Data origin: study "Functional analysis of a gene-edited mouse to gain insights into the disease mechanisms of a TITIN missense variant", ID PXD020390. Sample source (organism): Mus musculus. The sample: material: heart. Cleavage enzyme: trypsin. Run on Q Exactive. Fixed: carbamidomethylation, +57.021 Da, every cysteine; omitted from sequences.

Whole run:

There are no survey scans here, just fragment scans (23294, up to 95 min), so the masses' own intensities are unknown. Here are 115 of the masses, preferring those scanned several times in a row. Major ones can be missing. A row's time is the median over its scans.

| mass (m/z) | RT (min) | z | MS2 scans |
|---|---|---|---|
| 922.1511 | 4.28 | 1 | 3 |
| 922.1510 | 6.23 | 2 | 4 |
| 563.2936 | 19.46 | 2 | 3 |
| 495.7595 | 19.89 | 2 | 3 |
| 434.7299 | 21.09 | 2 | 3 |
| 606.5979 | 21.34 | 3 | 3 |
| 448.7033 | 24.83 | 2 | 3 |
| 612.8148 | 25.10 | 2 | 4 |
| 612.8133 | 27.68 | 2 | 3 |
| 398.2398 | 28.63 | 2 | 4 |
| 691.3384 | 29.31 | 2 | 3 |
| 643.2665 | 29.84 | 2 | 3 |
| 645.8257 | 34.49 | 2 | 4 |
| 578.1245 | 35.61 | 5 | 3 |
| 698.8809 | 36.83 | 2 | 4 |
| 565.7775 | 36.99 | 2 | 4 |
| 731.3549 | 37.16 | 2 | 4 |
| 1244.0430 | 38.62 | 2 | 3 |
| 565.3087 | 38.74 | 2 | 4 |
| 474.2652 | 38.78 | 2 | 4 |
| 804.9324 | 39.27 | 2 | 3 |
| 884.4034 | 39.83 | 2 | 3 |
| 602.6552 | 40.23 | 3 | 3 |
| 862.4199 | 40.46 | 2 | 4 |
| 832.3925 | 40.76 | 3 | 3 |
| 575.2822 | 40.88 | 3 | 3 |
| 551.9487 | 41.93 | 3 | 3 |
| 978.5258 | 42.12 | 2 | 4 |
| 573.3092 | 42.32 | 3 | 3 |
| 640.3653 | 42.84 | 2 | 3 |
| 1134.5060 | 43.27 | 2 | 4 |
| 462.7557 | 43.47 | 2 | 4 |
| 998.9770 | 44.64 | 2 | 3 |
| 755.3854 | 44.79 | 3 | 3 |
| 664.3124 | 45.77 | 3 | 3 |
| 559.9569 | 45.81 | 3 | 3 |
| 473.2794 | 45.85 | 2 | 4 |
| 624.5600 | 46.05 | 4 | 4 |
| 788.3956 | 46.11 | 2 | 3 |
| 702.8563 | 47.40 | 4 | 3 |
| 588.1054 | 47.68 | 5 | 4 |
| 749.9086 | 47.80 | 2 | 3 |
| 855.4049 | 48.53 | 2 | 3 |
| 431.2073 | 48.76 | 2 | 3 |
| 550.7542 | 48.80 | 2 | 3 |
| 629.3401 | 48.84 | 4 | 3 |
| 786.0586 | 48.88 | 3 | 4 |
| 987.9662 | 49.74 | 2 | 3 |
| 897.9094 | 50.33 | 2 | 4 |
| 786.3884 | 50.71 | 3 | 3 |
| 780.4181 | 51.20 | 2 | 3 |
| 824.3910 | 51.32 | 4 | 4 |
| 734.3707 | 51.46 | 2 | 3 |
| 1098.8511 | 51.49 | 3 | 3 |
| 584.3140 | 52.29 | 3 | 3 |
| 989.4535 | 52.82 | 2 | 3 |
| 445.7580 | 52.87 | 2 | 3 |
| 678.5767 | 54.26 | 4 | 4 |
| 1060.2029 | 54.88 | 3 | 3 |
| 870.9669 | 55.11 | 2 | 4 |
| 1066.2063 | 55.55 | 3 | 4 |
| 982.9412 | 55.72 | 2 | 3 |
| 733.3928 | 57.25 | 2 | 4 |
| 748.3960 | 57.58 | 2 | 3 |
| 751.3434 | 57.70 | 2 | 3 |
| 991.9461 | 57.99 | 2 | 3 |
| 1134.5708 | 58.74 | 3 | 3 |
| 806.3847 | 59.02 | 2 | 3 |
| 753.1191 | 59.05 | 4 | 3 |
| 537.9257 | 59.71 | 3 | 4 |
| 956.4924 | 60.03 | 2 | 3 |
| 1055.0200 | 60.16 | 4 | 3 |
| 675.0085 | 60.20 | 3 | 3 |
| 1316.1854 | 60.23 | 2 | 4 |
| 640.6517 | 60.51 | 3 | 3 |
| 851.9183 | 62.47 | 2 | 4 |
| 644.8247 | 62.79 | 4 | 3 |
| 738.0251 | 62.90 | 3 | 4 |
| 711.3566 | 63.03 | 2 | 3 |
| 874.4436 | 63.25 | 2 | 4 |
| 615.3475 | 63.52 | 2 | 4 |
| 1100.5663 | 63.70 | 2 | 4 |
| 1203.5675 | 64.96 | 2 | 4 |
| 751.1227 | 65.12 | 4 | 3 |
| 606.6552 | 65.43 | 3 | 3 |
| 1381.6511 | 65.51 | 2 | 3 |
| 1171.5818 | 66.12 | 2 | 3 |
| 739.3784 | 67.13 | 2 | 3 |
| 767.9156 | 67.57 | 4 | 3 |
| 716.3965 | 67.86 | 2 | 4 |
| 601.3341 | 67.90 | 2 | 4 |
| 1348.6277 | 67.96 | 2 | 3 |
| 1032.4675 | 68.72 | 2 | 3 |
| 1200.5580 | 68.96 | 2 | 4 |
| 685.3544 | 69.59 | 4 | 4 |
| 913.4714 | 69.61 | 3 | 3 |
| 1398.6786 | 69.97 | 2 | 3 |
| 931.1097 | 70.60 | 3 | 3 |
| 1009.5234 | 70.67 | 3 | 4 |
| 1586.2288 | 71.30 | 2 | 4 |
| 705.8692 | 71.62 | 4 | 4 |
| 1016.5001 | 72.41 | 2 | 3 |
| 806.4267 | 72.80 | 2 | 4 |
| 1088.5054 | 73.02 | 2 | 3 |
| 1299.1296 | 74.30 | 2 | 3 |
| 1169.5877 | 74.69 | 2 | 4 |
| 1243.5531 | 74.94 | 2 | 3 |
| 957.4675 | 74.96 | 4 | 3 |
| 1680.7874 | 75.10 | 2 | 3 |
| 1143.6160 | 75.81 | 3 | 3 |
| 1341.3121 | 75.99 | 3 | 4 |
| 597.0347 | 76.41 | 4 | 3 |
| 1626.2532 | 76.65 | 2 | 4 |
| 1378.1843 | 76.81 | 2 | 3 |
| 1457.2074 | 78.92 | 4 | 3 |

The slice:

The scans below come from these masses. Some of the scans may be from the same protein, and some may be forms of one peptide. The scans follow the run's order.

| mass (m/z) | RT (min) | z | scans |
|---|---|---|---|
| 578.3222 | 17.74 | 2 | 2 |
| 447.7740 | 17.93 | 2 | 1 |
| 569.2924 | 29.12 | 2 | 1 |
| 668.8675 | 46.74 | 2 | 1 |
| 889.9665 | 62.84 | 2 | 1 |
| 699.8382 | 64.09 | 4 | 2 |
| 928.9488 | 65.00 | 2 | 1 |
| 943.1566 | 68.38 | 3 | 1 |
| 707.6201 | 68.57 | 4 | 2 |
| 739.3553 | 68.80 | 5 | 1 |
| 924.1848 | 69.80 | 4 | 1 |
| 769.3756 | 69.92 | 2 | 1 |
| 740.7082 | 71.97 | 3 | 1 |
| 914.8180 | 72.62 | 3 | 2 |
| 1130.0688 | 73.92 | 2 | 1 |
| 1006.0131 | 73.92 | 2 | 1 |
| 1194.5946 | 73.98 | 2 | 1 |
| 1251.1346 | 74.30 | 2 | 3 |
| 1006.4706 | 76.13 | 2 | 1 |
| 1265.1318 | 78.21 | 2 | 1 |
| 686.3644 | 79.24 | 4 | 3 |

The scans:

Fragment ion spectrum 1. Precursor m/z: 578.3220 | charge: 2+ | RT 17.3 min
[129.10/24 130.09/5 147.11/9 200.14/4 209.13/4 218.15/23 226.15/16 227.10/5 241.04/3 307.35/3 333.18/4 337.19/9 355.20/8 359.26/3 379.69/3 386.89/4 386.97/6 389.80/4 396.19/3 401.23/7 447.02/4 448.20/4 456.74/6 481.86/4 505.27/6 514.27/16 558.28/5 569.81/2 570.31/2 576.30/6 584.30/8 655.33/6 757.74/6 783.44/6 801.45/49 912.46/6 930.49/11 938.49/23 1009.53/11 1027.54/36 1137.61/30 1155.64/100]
Peptide call: KPEPKKDDAK, very high
Labelled peaks: y1-H2O 129.10, y1-NH3 130.09, y1 147.11, y2-H2O 200.14, b2-NH3 209.13, y2 218.15, b2 226.15, int PE 227.10, y3 333.18, b3-H2O 337.19, b3 355.20, y7++ 401.23, y4 448.20, y8-H2O++ 456.74, b9++ 505.27, y9++ 514.27, parent-NH3++ 569.81, y5 576.30, int PKKDD 584.30, y7-H2O 783.44, y7 801.45, y8 930.49, b8 938.49, b9 1009.53, y9 1027.54, parent 1155.64

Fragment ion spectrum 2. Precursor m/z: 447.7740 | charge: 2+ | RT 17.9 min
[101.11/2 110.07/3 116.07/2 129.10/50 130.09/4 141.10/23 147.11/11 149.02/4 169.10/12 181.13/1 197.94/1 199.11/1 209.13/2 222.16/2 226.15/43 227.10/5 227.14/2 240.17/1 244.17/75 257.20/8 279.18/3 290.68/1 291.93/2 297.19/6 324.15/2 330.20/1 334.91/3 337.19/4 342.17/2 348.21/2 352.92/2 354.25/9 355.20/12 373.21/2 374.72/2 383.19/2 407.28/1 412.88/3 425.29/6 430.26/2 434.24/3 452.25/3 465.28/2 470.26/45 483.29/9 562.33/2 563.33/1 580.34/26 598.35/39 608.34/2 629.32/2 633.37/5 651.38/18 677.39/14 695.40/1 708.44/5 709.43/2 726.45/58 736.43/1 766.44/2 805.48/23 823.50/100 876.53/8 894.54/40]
Peptide call: APKKPEPK, very high
Labelled peaks: K immonium 101.11, y1-H2O 129.10, y1-NH3 130.09, a2 141.10, y1 147.11, b2 169.10, int PE-CO 199.11, y2-H2O 226.15, int PE 227.10, y2-NH3 227.14, y2 244.17, int KK 257.20, b3-H2O 279.18, y5-H2O++ 290.68, b3 297.19, int PEP 324.15, int PKK 354.25, y3-H2O 355.20, y3 373.21, b7++ 374.72, b4-H2O 407.28, b4 425.29, y4-H2O 452.25, y4 470.26, int KKPE 483.29, y5-H2O 580.34, y5 598.35, b6-H2O 633.37, b6 651.38, int PKKPEP 677.39, y6-H2O 708.44, y6 726.45, y7 823.50, parent 894.54

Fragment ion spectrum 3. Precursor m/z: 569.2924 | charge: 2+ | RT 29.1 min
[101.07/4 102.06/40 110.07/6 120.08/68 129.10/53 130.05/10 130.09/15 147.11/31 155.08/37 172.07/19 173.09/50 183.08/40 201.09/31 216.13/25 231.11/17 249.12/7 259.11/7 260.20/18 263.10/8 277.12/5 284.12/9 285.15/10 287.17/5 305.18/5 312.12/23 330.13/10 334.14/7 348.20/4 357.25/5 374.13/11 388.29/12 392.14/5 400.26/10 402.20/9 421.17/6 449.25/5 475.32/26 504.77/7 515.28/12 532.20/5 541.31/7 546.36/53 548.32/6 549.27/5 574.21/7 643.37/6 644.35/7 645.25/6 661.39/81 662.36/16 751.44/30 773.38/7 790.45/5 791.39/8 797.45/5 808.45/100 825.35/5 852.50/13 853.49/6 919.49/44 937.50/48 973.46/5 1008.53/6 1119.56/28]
Peptide call: EAEFDASKIK, very high
Labelled peaks: a1 102.06, F immonium 120.08, y1-H2O 129.10, y1-NH3 130.09, y1 147.11, a2 173.09, b2-H2O 183.08, b2 201.09, int SK 216.13, int EF-CO 249.12, int EF-H2O 259.11, y2 260.20, int FD 263.10, int EF 277.12, int ASK 287.17, b3-H2O 312.12, b3 330.13, int FDA 334.14, int EFD-H2O 374.13, y3 388.29, int EFD 392.14, int ASKI 400.26, int DASK 402.20, int FDAS 421.17, y4 475.32, y9++ 504.77, y5 546.36, b5-H2O 574.21, y6-H2O 643.37, b6-H2O 645.25, y6 661.39, y7-H2O 790.45, y7 808.45, y8-H2O 919.49, y8 937.50, b9-H2O 973.46, y9 1008.53

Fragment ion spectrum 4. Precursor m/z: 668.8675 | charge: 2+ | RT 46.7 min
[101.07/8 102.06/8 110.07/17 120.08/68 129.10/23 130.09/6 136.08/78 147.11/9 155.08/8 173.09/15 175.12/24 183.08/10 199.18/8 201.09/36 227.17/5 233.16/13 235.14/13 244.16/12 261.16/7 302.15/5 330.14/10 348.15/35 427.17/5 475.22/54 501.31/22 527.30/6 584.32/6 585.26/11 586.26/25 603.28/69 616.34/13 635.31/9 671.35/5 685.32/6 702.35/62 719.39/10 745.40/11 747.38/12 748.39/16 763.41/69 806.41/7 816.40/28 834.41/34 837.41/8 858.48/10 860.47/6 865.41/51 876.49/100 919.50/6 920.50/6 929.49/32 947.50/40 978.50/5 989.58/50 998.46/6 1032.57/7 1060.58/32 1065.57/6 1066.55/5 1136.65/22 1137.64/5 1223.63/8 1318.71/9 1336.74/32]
Peptide call: EAFLLFDRTPK, very high
Labelled peaks: a1 102.06, F immonium 120.08, y1-H2O 129.10, y1-NH3 130.09, y1 147.11, a2 173.09, b2-H2O 183.08, b2 201.09, y2 244.16, b3-H2O 330.14, b3 348.15, y4 501.31, y5 616.34, y6-H2O 745.40, y6 763.41, y7-H2O 858.48, y7 876.49, y8 989.58, y9 1136.65

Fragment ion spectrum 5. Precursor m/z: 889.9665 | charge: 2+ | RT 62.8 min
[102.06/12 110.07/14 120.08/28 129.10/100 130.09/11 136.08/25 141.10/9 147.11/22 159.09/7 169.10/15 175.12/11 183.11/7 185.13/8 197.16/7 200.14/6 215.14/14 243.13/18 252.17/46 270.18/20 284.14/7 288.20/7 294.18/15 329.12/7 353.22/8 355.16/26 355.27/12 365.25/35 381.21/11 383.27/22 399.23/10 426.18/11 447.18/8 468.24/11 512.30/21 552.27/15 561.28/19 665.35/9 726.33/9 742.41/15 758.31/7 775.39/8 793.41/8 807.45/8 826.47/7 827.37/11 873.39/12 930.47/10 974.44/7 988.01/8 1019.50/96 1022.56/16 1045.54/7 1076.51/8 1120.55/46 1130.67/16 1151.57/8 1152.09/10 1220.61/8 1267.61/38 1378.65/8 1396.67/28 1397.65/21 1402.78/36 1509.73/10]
Peptide call: (+27.99)-IKIEFTPEQIEEFK, high
Labelled peaks: E immonium 102.06, F immonium 120.08, y1-H2O 129.10, y1-NH3 130.09, y1 147.11, int IE-CO 215.14, int IE 243.13, b2-H2O 252.17, b2 270.18, y2 294.18, int PEQ 355.16, a3 355.27, b3-H2O 365.25, b3 383.27, int PEQI 468.24, b4 512.30, y4 552.27, y5 665.35, int PEQIEE 726.33, b6-H2O 742.41, y6 793.41, y8 1019.50, y9 1120.55, y10 1267.61, y11-H2O 1378.65, y11 1396.67, y12 1509.73

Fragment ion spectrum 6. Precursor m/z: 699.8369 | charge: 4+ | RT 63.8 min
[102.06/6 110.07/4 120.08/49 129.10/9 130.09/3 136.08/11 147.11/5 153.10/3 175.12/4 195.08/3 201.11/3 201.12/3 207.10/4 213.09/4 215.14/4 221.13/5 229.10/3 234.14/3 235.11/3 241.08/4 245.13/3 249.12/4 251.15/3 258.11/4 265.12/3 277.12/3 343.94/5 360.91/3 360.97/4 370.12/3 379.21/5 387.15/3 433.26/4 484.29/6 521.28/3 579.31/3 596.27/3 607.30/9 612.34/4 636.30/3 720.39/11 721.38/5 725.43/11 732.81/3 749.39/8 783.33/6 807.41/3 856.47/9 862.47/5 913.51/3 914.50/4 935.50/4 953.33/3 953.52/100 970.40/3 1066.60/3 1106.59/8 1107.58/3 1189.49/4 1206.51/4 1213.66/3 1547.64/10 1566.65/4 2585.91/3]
Peptide call: QEELNSKMMDFETFLPMLQHISK, high
Labelled peaks: E immonium 102.06, H immonium 110.07, F immonium 120.08, y1-H2O 129.10, y1-NH3 130.09, y1 147.11, int PM-CO 201.11, int IS 201.12, int TF-CO 221.13, int PM 229.10, y2 234.14, b2-NH3 241.08, int ML 245.13, int TF 249.12, int HI 251.15, b2 258.11, int FE 277.12, b3-NH3 370.12, int LQH 379.21, b3 387.15, y4 484.29, b5-H2O 596.27, int PMLQH 607.30, y5 612.34, int PMLQHI 720.39, y6 725.43, b12-H2O++ 732.81, b13-H2O++ 783.33, y7 856.47, y8-H2O 935.50, y8 953.52, y9 1066.60, b10-NH3 1189.49, b10 1206.51, y10 1213.66, b13-NH3 1566.65

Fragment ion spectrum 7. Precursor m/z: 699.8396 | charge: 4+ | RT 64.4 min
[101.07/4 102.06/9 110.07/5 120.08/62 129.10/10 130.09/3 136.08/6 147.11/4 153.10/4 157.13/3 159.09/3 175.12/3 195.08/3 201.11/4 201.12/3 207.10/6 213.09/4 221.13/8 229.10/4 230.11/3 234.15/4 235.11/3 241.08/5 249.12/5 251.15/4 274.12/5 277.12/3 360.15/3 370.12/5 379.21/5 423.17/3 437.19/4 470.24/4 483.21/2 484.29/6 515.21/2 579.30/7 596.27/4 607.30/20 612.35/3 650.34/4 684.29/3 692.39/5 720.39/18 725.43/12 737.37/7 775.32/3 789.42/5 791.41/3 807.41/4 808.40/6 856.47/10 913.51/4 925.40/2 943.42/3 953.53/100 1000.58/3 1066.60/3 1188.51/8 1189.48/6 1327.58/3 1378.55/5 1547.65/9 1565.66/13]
Same precursor as scan 6. Shared peaks include that scan's y1, y2, y4, y5, y6, y7, y8 and y9.
Peptide call: QEELNSKMMDFETFLPMLQHISK, high
Labelled peaks: a1 101.07, E immonium 102.06, H immonium 110.07, F immonium 120.08, y1-H2O 129.10, y1-NH3 130.09, y1 147.11, int PM-CO 201.11, int IS 201.12, int TF-CO 221.13, int PM 229.10, a2 230.11, y2 234.15, b2-NH3 241.08, int TF 249.12, int HI 251.15, int FE 277.12, b3-NH3 370.12, int LQH 379.21, int PMLQ 470.24, b4-NH3 483.21, y4 484.29, b5-H2O 596.27, int PMLQH 607.30, y5 612.35, b6-NH3 684.29, int PMLQHI 720.39, y6 725.43, y7 856.47, b8-NH3 943.42, y8 953.53, y9 1066.60, b10-H2O 1188.51, b10-NH3 1189.48, b13-H2O 1565.66

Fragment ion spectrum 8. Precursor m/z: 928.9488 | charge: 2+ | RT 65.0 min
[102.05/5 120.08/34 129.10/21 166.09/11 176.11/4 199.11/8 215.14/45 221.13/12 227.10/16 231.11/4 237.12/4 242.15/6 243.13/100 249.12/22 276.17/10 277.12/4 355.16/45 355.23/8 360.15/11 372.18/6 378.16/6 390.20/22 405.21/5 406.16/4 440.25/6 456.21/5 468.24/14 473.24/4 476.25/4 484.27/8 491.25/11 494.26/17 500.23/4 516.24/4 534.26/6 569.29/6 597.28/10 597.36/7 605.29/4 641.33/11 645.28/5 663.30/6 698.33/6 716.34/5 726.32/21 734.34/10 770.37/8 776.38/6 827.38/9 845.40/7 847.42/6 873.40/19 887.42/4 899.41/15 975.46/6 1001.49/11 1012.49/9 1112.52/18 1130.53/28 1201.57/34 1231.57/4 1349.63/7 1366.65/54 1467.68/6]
Peptide call: IEFTPEQIEEFKEAF, very high
Labelled peaks: E immonium 102.05, F immonium 120.08, y1 166.09, int TP 199.11, a2 215.14, int FT-CO 221.13, int PE 227.10, int FT-H2O 231.11, y2 237.12, int QI 242.15, b2 243.13, int FT 249.12, int FK 276.17, int EF 277.12, int PEQ 355.16, int EFT-H2O 360.15, int EFT 378.16, b3 390.20, int EFK 405.21, int EEF 406.16, int TPEQ 456.21, int PEQI 468.24, b4-H2O 473.24, y4-H2O 476.25, b4 491.25, y4 494.26, int EQIE 500.23, int EEFK 534.26, int PEQIE 597.28, y5 641.33, int PEQIEE 726.32, y6 770.37, b7-H2O 827.38, b7 845.40, y7 899.41, y8 1012.49, y11-NH3 1349.63, y11 1366.65, y12 1467.68

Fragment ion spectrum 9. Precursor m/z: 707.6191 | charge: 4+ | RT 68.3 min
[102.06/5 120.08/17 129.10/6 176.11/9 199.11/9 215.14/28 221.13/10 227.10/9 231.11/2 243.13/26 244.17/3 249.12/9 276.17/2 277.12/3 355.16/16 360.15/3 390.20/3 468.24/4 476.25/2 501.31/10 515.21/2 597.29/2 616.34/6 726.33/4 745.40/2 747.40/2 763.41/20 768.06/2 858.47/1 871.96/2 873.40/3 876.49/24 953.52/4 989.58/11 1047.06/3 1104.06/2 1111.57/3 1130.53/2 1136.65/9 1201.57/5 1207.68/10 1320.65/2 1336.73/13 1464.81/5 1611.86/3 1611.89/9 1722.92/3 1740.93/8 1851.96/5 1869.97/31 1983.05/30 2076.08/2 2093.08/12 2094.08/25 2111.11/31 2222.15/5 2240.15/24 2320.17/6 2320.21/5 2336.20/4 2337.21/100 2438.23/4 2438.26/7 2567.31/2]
Relative to scan 8, the neutral mass is about 970.56 Da heavier. Recurring here: that scan's b2 and b3. Moved by the same mass: that scan's y1 to 1136.65 (y9 here), y2 to 1207.68 (y10 here), y4 to 1464.81 (y12 here), y5 to 1611.89 (y13 here), y6 to 1740.93 (y14 here).
Peptide call: IEFTPEQIEEFKEAFLLFDRTPK, very high
Labelled peaks: E immonium 102.06, F immonium 120.08, y1-H2O 129.10, int TP 199.11, a2 215.14, int FT-CO 221.13, int PE 227.10, int FT-H2O 231.11, b2 243.13, y2 244.17, int FT 249.12, int FK 276.17, int EF 277.12, int PEQ 355.16, b3 390.20, int PEQI 468.24, int FKEA 476.25, y4 501.31, int PEQIE 597.29, y5 616.34, int PEQIEE 726.33, y6-H2O 745.40, y18+++ 747.40, y6 763.41, y7-H2O 858.47, y7 876.49, y8 989.58, y17-H2O++ 1047.06, y18-H2O++ 1111.57, y9 1136.65, y10 1207.68, y11 1336.73, y12 1464.81, y13 1611.89, y14-H2O 1722.92, y14 1740.93, y15-H2O 1851.96, y15 1869.97, y16 1983.05, y17-NH3 2094.08, y17 2111.11, y18-H2O 2222.15, y18 2240.15, y19-NH3 2320.17, y19 2337.21, y20 2438.26

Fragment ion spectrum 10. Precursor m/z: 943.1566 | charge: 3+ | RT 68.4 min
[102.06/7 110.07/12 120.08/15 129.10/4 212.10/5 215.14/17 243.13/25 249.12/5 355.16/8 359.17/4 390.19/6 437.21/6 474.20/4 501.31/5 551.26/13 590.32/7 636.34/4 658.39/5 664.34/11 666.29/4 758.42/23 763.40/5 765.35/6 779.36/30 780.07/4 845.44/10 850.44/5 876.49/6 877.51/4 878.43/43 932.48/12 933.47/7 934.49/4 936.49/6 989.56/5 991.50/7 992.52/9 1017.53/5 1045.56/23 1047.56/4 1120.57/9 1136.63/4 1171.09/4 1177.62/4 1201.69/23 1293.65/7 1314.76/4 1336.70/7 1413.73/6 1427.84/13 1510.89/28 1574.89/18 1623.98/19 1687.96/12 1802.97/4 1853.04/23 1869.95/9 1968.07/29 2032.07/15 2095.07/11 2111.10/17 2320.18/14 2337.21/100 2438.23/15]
Same neutral mass as scan 9, in a different charge state and at about the same time. Recurring here: scan 9's y7, y8, y9, y11, y15, y17, y19 and y20.
Peptide call: IEFTPEQIEEFKEAFLLFDRTPK, very high
Labelled peaks: E immonium 102.06, F immonium 120.08, y1-H2O 129.10, a2 215.14, b2 243.13, int PEQ 355.16, b3 390.19, y4 501.31, y6 763.40, y7 876.49, y8 989.56, y17-NH3++ 1047.56, y18++ 1120.57, y9 1136.63, y11 1336.70, y15 1869.95, y17 2111.10, y19-NH3 2320.18, y19 2337.21, y20 2438.23

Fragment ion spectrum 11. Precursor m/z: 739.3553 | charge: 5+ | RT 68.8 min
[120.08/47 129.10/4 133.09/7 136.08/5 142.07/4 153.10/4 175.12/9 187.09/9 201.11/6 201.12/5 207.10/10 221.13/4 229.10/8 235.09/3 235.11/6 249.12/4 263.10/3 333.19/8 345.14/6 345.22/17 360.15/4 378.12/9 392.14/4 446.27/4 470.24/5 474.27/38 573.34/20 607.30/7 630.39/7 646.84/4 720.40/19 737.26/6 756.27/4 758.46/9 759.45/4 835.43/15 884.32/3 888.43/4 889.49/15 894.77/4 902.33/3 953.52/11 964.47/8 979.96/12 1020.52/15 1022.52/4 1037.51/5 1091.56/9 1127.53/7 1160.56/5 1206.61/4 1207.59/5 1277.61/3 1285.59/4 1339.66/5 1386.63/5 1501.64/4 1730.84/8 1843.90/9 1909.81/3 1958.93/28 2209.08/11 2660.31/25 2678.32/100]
Peptide call: MMDFETFLPMLQHISKNKDTGTYEDFVEGLR, very high
Labelled peaks: F immonium 120.08, Y immonium 136.08, y1 175.12, int PM-CO 201.11, int IS 201.12, int TF-CO 221.13, int PM 229.10, a2 235.09, int DF-CO 235.11, int TF 249.12, int DF 263.10, y3 345.22, b3 378.12, int DFE 392.14, int PMLQ 470.24, y4 474.27, y5 573.34, int PMLQH 607.30, y6 720.40, b6-H2O 737.26, y7 835.43, b7-H2O 884.32, b7 902.33, y8 964.47, y17++ 979.96, y9 1127.53, y20-NH3++ 1160.56, y11 1285.59, y23++ 1339.66, y12 1386.63, y17 1958.93, y19 2209.08, y23-H2O 2660.31, y23 2678.32

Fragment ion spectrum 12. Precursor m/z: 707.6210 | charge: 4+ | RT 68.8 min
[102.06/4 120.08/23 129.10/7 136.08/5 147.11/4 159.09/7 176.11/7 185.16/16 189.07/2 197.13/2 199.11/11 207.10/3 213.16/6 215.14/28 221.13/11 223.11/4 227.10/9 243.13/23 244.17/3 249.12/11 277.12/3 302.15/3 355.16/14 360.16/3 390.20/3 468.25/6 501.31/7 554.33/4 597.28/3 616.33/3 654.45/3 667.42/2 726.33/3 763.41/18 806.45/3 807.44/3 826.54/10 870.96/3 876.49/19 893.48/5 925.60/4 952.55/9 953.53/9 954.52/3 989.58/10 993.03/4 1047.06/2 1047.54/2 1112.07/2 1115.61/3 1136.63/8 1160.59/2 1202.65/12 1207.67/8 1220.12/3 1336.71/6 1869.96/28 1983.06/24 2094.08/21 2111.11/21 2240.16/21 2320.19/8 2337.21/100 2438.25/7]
Same neutral mass as scan 10, at another charge and at about the same time. Shared peaks include scan 10's y7, y8, y9, y11, y15, y17, y19 and y20.
Peptide call: IEFTPEQIEEFKEAFLLFDRTPK, very high
Labelled peaks: E immonium 102.06, F immonium 120.08, y1-H2O 129.10, y1 147.11, int TP 199.11, a2 215.14, int FT-CO 221.13, int PE 227.10, b2 243.13, y2 244.17, int FT 249.12, int EF 277.12, int PEQ 355.16, b3 390.20, int PEQI 468.25, y4 501.31, int PEQIE 597.28, y5 616.33, int PEQIEE 726.33, y6 763.41, y13++ 806.45, y14++ 870.96, y7 876.49, y8 989.58, y17-H2O++ 1047.06, y17-NH3++ 1047.54, y18-NH3++ 1112.07, y9 1136.63, y19-NH3++ 1160.59, y10 1207.67, y11 1336.71, y15 1869.96, y16 1983.06, y17-NH3 2094.08, y17 2111.11, y18 2240.16, y19-NH3 2320.19, y19 2337.21, y20 2438.25

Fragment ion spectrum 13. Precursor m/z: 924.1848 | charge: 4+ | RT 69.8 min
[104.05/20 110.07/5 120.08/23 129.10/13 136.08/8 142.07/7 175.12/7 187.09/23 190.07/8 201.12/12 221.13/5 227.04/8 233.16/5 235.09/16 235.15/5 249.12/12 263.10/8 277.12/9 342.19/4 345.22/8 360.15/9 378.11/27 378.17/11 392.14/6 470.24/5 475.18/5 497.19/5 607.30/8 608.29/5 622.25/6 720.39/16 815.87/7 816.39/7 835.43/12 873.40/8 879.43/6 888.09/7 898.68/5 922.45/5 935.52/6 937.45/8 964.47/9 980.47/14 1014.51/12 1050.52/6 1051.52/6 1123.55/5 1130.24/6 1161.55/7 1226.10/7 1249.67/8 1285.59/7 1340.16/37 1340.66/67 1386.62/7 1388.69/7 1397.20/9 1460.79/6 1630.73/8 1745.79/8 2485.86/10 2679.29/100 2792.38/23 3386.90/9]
Relative to scan 11, the neutral mass is about 0.97 Da heavier. The peaks in common include that scan's b3, y1, y3, y7, y8 and y11. Shifted by that mass, divided by the ion's charge: scan 11's y23 to 2679.29, y23++ to 1340.16.
Peptide call: MMDFETFLPMLQHISKN(+0.98)KDTGTYEDFVEGLR, low
Labelled peaks: M immonium 104.05, H immonium 110.07, F immonium 120.08, Y immonium 136.08, y1 175.12, int TF-CO 221.13, a2 235.09, int TF 249.12, int FE 277.12, y3 345.22, int FET-H2O 360.15, b3 378.11, int FET 378.17, int DFE 392.14, int PMLQH 607.30, y7 835.43, y8 964.47, y17++ 980.47, y21++ 1226.10, y11 1285.59, y23++ 1340.16, y23++ isotope 1340.66, y23 2679.29, y24 2792.38

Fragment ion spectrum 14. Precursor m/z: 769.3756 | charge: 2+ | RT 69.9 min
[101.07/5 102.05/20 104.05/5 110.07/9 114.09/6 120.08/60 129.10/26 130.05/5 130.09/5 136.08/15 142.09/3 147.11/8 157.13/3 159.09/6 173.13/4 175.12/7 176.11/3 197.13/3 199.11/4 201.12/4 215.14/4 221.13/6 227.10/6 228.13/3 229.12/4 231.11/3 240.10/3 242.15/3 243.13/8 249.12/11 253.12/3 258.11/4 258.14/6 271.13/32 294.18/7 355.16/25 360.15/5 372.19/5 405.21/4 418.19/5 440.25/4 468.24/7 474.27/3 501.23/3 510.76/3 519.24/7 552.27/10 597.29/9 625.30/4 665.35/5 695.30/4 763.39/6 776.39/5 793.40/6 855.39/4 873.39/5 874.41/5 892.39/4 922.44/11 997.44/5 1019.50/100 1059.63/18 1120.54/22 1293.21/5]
Against scan 5, the neutral mass is about 241.18 Da lighter. The peaks in common include that scan's y1, y2, y4, y5, y6, y8 and y9. Moved by the same mass: scan 5's b3 to 142.09 (b1 here), b4 to 271.13 (b2 here).
Peptide call: (+27.99)-IEFTPEQIEEFK, high
Labelled peaks: Q immonium 101.07, E immonium 102.05, a1 114.09, F immonium 120.08, y1-H2O 129.10, y1-NH3 130.09, b1 142.09, y1 147.11, int TP 199.11, int FT-CO 221.13, int PE 227.10, int FT-H2O 231.11, int EQ-H2O 240.10, int QI 242.15, a2 243.13, int FT 249.12, b2-H2O 253.12, int EQ 258.11, b2 271.13, y2 294.18, int PEQ 355.16, y3-H2O 405.21, b3 418.19, int PEQI 468.24, b4-H2O 501.23, b4 519.24, y4 552.27, int PEQIE 597.29, y10-H2O++ 625.30, y5 665.35, y6 793.40, b7-H2O 855.39, b7 873.39, y7 922.44, y8 1019.50, y9 1120.54

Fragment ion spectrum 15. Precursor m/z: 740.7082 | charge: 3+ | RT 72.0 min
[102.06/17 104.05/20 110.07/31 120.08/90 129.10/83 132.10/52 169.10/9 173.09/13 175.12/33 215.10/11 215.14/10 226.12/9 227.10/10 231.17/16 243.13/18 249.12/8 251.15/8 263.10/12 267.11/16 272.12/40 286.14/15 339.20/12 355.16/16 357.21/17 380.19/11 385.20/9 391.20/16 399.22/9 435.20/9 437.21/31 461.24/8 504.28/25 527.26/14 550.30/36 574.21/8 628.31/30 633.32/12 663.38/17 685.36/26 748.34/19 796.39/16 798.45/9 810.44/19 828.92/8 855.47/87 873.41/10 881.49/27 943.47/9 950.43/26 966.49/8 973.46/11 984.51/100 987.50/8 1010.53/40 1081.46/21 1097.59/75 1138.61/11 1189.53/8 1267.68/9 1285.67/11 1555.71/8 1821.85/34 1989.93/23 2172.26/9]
Peptide call: SFSADQIADFKEAFLLFDR, high
Labelled peaks: E immonium 102.06, F immonium 120.08, y1 175.12, int DFK 391.20, y3 437.21, int EAFL 461.24, y4 550.30, y5 663.38, y6 810.44, y7 881.49, y17-H2O++ 984.51, y8 1010.53, y9 1138.61, y10-H2O 1267.68, y10 1285.67
Likely co-fragmented peptide: VDGLLEGLTYVFR, 2+, precursor 741.40. Ions: b2 215.10, b3 272.12, b4 385.20, y5 685.36, y6 798.45, y7 855.47, y9 1097.59

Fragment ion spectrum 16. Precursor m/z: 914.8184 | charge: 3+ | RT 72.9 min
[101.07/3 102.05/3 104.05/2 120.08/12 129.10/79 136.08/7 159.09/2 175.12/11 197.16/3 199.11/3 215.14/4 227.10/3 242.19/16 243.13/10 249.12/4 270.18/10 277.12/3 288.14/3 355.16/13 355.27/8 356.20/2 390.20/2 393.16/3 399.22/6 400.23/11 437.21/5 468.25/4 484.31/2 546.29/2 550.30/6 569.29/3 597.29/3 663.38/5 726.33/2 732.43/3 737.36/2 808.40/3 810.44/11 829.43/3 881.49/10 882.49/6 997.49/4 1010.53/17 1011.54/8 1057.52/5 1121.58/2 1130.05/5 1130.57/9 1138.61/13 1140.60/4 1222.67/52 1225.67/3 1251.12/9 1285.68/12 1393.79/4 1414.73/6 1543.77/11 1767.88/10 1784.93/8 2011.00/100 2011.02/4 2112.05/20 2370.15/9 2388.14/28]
Peptide call: IKIEFTPEQIEEFKEAFLLFDR, very high
Labelled peaks: Q immonium 101.07, E immonium 102.05, F immonium 120.08, y1 175.12, b2 242.19, int PEQ 355.16, b3 355.27, int IEF 390.20, y3 437.21, int PEQI 468.25, b4 484.31, y4 550.30, int PEQIE 597.29, y5 663.38, int PEQIEE 726.33, b6 732.43, y6 810.44, y7 881.49, y16-NH3++ 997.49, y8 1010.53, y18++ 1130.05, y9 1138.61, y20++ 1251.12, y10 1285.68, y11 1414.73, y12 1543.77, y14-NH3 1767.88, y14 1784.93, y16 2011.02, y17 2112.05, y19-H2O 2370.15, y19 2388.14

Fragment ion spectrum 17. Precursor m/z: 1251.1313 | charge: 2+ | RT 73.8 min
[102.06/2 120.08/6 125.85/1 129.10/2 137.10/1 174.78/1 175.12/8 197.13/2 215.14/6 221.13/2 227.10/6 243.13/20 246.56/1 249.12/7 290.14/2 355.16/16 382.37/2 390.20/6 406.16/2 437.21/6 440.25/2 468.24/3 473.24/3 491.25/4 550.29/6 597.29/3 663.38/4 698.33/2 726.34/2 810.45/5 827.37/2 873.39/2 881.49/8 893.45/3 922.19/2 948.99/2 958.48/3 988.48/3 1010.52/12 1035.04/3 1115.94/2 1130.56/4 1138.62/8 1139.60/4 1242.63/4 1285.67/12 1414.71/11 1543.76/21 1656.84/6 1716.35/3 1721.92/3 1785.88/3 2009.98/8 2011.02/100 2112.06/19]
Compared with scan 16, this peptide measures about 241.19 Da lighter. Recurring here: scan 16's y7, y8, y9, y10, y11, y12, y16 and y17. Shifted by that mass: that scan's b4 to 243.13 (b2 here), b6 to 491.25 (b4 here).
Peptide call: IEFTPEQIEEFKEAFLLFDR, very high
Labelled peaks: E immonium 102.06, F immonium 120.08, y1 175.12, a2 215.14, int FT-CO 221.13, int PE 227.10, b2 243.13, int FT 249.12, y2 290.14, int PEQ 355.16, b3 390.20, y3 437.21, int PEQI 468.24, b4-H2O 473.24, b4 491.25, y4 550.29, int PEQIE 597.29, y5 663.38, y6 810.45, y7 881.49, y15-NH3++ 948.99, b8 958.48, y8 1010.52, y9 1138.62, parent-NH3++ 1242.63, y10 1285.67, y11 1414.71, y12 1543.76, y13 1656.84, y16 2011.02, y17 2112.06

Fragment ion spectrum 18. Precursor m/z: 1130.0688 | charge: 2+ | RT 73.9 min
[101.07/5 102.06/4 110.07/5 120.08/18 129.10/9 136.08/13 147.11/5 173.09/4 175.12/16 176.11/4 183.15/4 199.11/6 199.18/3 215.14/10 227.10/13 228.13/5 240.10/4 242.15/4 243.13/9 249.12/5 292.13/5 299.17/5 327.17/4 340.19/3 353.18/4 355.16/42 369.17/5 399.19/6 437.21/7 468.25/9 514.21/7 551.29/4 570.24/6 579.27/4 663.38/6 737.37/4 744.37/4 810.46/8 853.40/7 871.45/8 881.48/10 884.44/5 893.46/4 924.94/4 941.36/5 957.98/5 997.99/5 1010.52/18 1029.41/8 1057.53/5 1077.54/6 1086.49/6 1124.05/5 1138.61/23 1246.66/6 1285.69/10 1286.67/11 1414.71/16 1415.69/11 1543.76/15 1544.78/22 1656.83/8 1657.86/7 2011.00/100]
Compared with scan 17, the neutral mass is about 242.12 Da lighter. Recurring here: that scan's y7, y8, y9, y10, y11, y12, y13 and y16. Shifted by that mass: scan 17's b4 to 249.12 (b2 here).
Peptide call: FTPEQIEEFKEAFLLFDR, very high
Labelled peaks: Q immonium 101.07, E immonium 102.06, F immonium 120.08, y1 175.12, int TP 199.11, int IE-CO 215.14, int PE 227.10, int QI 242.15, int IE 243.13, b2 249.12, int PEQ 355.16, y3 437.21, int PEQI 468.25, y5 663.38, y6 810.46, y7 881.48, y14-NH3++ 884.44, y8 1010.52, y9 1138.61, y10 1285.69, y11 1414.71, y12 1543.76, y13 1656.83, y16 2011.00

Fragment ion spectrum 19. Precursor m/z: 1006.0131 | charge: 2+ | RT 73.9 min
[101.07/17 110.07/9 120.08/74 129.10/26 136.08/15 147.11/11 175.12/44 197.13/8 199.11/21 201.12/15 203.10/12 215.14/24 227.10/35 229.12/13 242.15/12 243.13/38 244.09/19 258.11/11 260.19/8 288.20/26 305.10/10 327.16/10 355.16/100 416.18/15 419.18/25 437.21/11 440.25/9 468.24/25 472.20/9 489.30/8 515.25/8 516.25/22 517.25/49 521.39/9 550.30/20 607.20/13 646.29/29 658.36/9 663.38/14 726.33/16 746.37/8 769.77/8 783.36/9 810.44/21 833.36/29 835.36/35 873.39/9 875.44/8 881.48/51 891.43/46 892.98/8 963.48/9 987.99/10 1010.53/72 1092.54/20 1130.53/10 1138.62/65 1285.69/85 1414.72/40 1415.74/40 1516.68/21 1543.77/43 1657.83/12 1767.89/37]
Compared with scan 18, the neutral mass is about 248.11 Da lighter. Shared peaks include that scan's y5, y6, y7, y8, y9, y10, y11 and y12.
Peptide call: PEQIEEFKEAFLLFDR, very high
Labelled peaks: Q immonium 101.07, F immonium 120.08, y1 175.12, a2 199.11, int IE-CO 215.14, b2 227.10, int QI 242.15, int IE 243.13, int EQ 258.11, a3 327.16, b3 355.16, y3 437.21, a4 440.25, b4 468.24, y4 550.30, y5 663.38, b6 726.33, y6 810.44, b7 873.39, y7 881.48, y14++ 892.98, y8 1010.53, b9 1130.53, y9 1138.62, y10 1285.69, y11 1414.72, y12 1543.77, y14-NH3 1767.89

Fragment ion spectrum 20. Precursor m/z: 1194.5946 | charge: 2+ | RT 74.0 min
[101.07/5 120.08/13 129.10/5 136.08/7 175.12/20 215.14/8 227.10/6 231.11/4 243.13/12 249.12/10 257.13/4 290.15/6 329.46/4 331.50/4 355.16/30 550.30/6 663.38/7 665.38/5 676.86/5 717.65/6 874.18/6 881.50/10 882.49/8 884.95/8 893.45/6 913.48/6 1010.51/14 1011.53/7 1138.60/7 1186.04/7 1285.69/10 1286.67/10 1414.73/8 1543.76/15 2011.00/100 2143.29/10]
Compared with scan 17, this peptide measures about 113.07 Da lighter. The peaks in common include that scan's y2, y4, y5, y7, y10, y11, y12 and y16.
Peptide call: EFTPEQIEEFKEAFLLFDR, very high
Labelled peaks: Q immonium 101.07, F immonium 120.08, y1 175.12, int IE-CO 215.14, int PE 227.10, int IE 243.13, a2 249.12, y2 290.15, int PEQ 355.16, y4 550.30, y5 663.38, y7 881.50, y10 1285.69, y11 1414.73, y12 1543.76, y16 2011.00

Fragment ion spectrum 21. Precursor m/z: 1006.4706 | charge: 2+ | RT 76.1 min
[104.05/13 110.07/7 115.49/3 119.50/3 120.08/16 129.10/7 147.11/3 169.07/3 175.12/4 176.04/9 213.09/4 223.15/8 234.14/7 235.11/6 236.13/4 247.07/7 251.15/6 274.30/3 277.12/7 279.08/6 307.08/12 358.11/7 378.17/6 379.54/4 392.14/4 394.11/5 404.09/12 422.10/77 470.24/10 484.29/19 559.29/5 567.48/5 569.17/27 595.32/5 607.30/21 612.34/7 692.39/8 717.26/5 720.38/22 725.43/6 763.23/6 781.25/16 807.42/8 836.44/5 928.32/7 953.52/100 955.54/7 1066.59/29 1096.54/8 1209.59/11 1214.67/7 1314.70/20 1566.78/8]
Relative to scan 6, this peptide measures about 784.39 Da lighter. The peaks in common include scan 6's y1, y2, y4, y5, y6, y8 and y9.
Peptide call: (+27.99)-M(+15.99)MDFETFLPMLQHISK, moderate; else (+27.99)-MM(+15.99)DFETFLPMLQHISK, very low
Too few site-determining ions to place the modification firmly.
Labelled peaks under the best match: M immonium 104.05, H immonium 110.07, F immonium 120.08, y1-H2O 129.10, y1 147.11, b1 176.04, int HI-CO 223.15, y2 234.14, int MD 247.07, int HI 251.15, int FE 277.12, a2 279.08, b2 307.08, b3-CH4SO 358.11, int FET 378.17, int DFE 392.14, a3 394.11, b3-H2O 404.09, b3 422.10, int PMLQ 470.24, y4 484.29, b4 569.17, y5-NH3 595.32, int PMLQH 607.30, y5 612.34, int PMLQHI 720.38, y6 725.43, b6-H2O 781.25, b7-H2O 928.32, y8 953.52, y9 1066.59, y11 1314.70

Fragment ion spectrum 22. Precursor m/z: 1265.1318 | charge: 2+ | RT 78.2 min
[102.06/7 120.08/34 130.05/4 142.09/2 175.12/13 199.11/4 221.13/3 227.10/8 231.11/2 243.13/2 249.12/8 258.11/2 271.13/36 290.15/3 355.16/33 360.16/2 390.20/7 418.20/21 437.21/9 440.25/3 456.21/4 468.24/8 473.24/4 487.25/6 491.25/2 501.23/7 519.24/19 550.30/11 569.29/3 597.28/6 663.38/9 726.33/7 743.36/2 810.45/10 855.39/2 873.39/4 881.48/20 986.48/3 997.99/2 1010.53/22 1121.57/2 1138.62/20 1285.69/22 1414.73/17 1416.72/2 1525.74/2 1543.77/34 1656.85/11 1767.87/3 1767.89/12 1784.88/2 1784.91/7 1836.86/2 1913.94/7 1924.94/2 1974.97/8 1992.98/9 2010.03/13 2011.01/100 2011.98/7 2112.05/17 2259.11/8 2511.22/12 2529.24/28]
Against scan 17, this peptide measures about 28.00 Da heavier. Recurring here: scan 17's y8, y9, y10, y11, y12, y13, y16 and y17. Shifted by that mass: that scan's b2 to 271.13, b3 to 418.20, b4 to 519.24, b8 to 986.48.
Peptide call: (+27.99)-IEFTPEQIEEFKEAFLLFDR, high
Labelled peaks: E immonium 102.06, F immonium 120.08, b1 142.09, y1 175.12, int TP 199.11, int FT-CO 221.13, int PE 227.10, int FT-H2O 231.11, a2 243.13, int FT 249.12, int EQ 258.11, b2 271.13, y2 290.15, int PEQ 355.16, a3 390.20, b3 418.20, y3 437.21, int TPEQ 456.21, int PEQI 468.24, a4 491.25, b4-H2O 501.23, b4 519.24, y4 550.30, int PEQIE 597.28, y5 663.38, int PEQIEE 726.33, y6 810.45, b7-H2O 855.39, b7 873.39, y7 881.48, b8 986.48, y8 1010.53, y9 1138.62, y10 1285.69, y11 1414.73, y12 1543.77, y13 1656.85, y14-NH3 1767.89, y14 1784.91, y15 1913.94, y16-H2O 1992.98, y16 2011.01, y17 2112.05, y18 2259.11, parent 2529.24

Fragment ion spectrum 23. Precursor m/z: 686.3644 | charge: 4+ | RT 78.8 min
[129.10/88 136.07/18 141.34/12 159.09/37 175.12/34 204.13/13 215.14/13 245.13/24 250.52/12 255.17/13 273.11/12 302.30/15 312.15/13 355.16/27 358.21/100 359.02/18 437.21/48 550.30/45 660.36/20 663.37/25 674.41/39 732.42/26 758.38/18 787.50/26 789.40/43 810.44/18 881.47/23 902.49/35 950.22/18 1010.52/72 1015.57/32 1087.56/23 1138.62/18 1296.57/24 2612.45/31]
Same neutral mass as scan 16, at another charge, but 6 min later. Recurring here: scan 16's b6, y1, y3, y4, y5, y6, y8 and y9.
Peptide call: IKIEFTPEQIEEFKEAFLLFDR, high
Labelled peaks: y1 175.12, y2-NH3 273.11, int PEQ 355.16, y3 437.21, y4 550.30, y5 663.37, b6 732.42, y6 810.44, y7 881.47, y8 1010.52, y9 1138.62

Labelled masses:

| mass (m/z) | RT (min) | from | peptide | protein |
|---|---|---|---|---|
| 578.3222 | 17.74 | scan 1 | KPEPKKDDAK | Myl3 |
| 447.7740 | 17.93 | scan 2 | APKKPEPK | Myl3 |
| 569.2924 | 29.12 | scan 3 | EAEFDASKIK | Myl3 |
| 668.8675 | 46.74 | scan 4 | EAFLLFDRTPK | Myl3 |
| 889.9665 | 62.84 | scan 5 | (+27.99)-IKIEFTPEQIEEFK | Myl3 |
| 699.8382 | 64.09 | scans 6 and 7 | QEELNSKMMDFETFLPMLQHISK | Myl3 |
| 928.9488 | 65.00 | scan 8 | IEFTPEQIEEFKEAF | Myl3 |
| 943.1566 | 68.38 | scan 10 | IEFTPEQIEEFKEAFLLFDRTPK | Myl3 |
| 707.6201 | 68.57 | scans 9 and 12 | IEFTPEQIEEFKEAFLLFDRTPK | Myl3 |
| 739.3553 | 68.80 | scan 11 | MMDFETFLPMLQHISKNKDTGTYEDFVEGLR | Myl3 |
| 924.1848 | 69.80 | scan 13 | MMDFETFLPMLQHISKN(+0.98)KDTGTYEDFVEGLR (uncertain) | Myl3, if the peptide is right |
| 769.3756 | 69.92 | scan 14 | (+27.99)-IEFTPEQIEEFK | Myl3 |
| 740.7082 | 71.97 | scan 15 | SFSADQIADFKEAFLLFDR | a variant or close relative of Myl3 |
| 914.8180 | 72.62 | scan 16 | IKIEFTPEQIEEFKEAFLLFDR | Myl3 |
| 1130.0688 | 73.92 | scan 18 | FTPEQIEEFKEAFLLFDR | Myl3 |
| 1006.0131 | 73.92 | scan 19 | PEQIEEFKEAFLLFDR | Myl3 |
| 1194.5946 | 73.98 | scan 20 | EFTPEQIEEFKEAFLLFDR | Myl3 |
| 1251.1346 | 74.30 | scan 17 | IEFTPEQIEEFKEAFLLFDR | Myl3 |
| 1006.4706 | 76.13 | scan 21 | (+27.99)-M(+15.99)MDFETFLPMLQHISK (site uncertain) | Myl3 |
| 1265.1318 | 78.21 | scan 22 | (+27.99)-IEFTPEQIEEFKEAFLLFDR | Myl3 |
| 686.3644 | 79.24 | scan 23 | IKIEFTPEQIEEFKEAFLLFDR | Myl3 |

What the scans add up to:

- Scans 1, 2, 3, 4, 5, 6, 7, 8, 9, 10, 11, 12, 14, 15, 16, 17, 18, 19, 20, 21, 22 and 23: 17 peptides of Myosin light chain 3 (Myl3, P09542) or of its close relatives. Scan 13 may belong here too.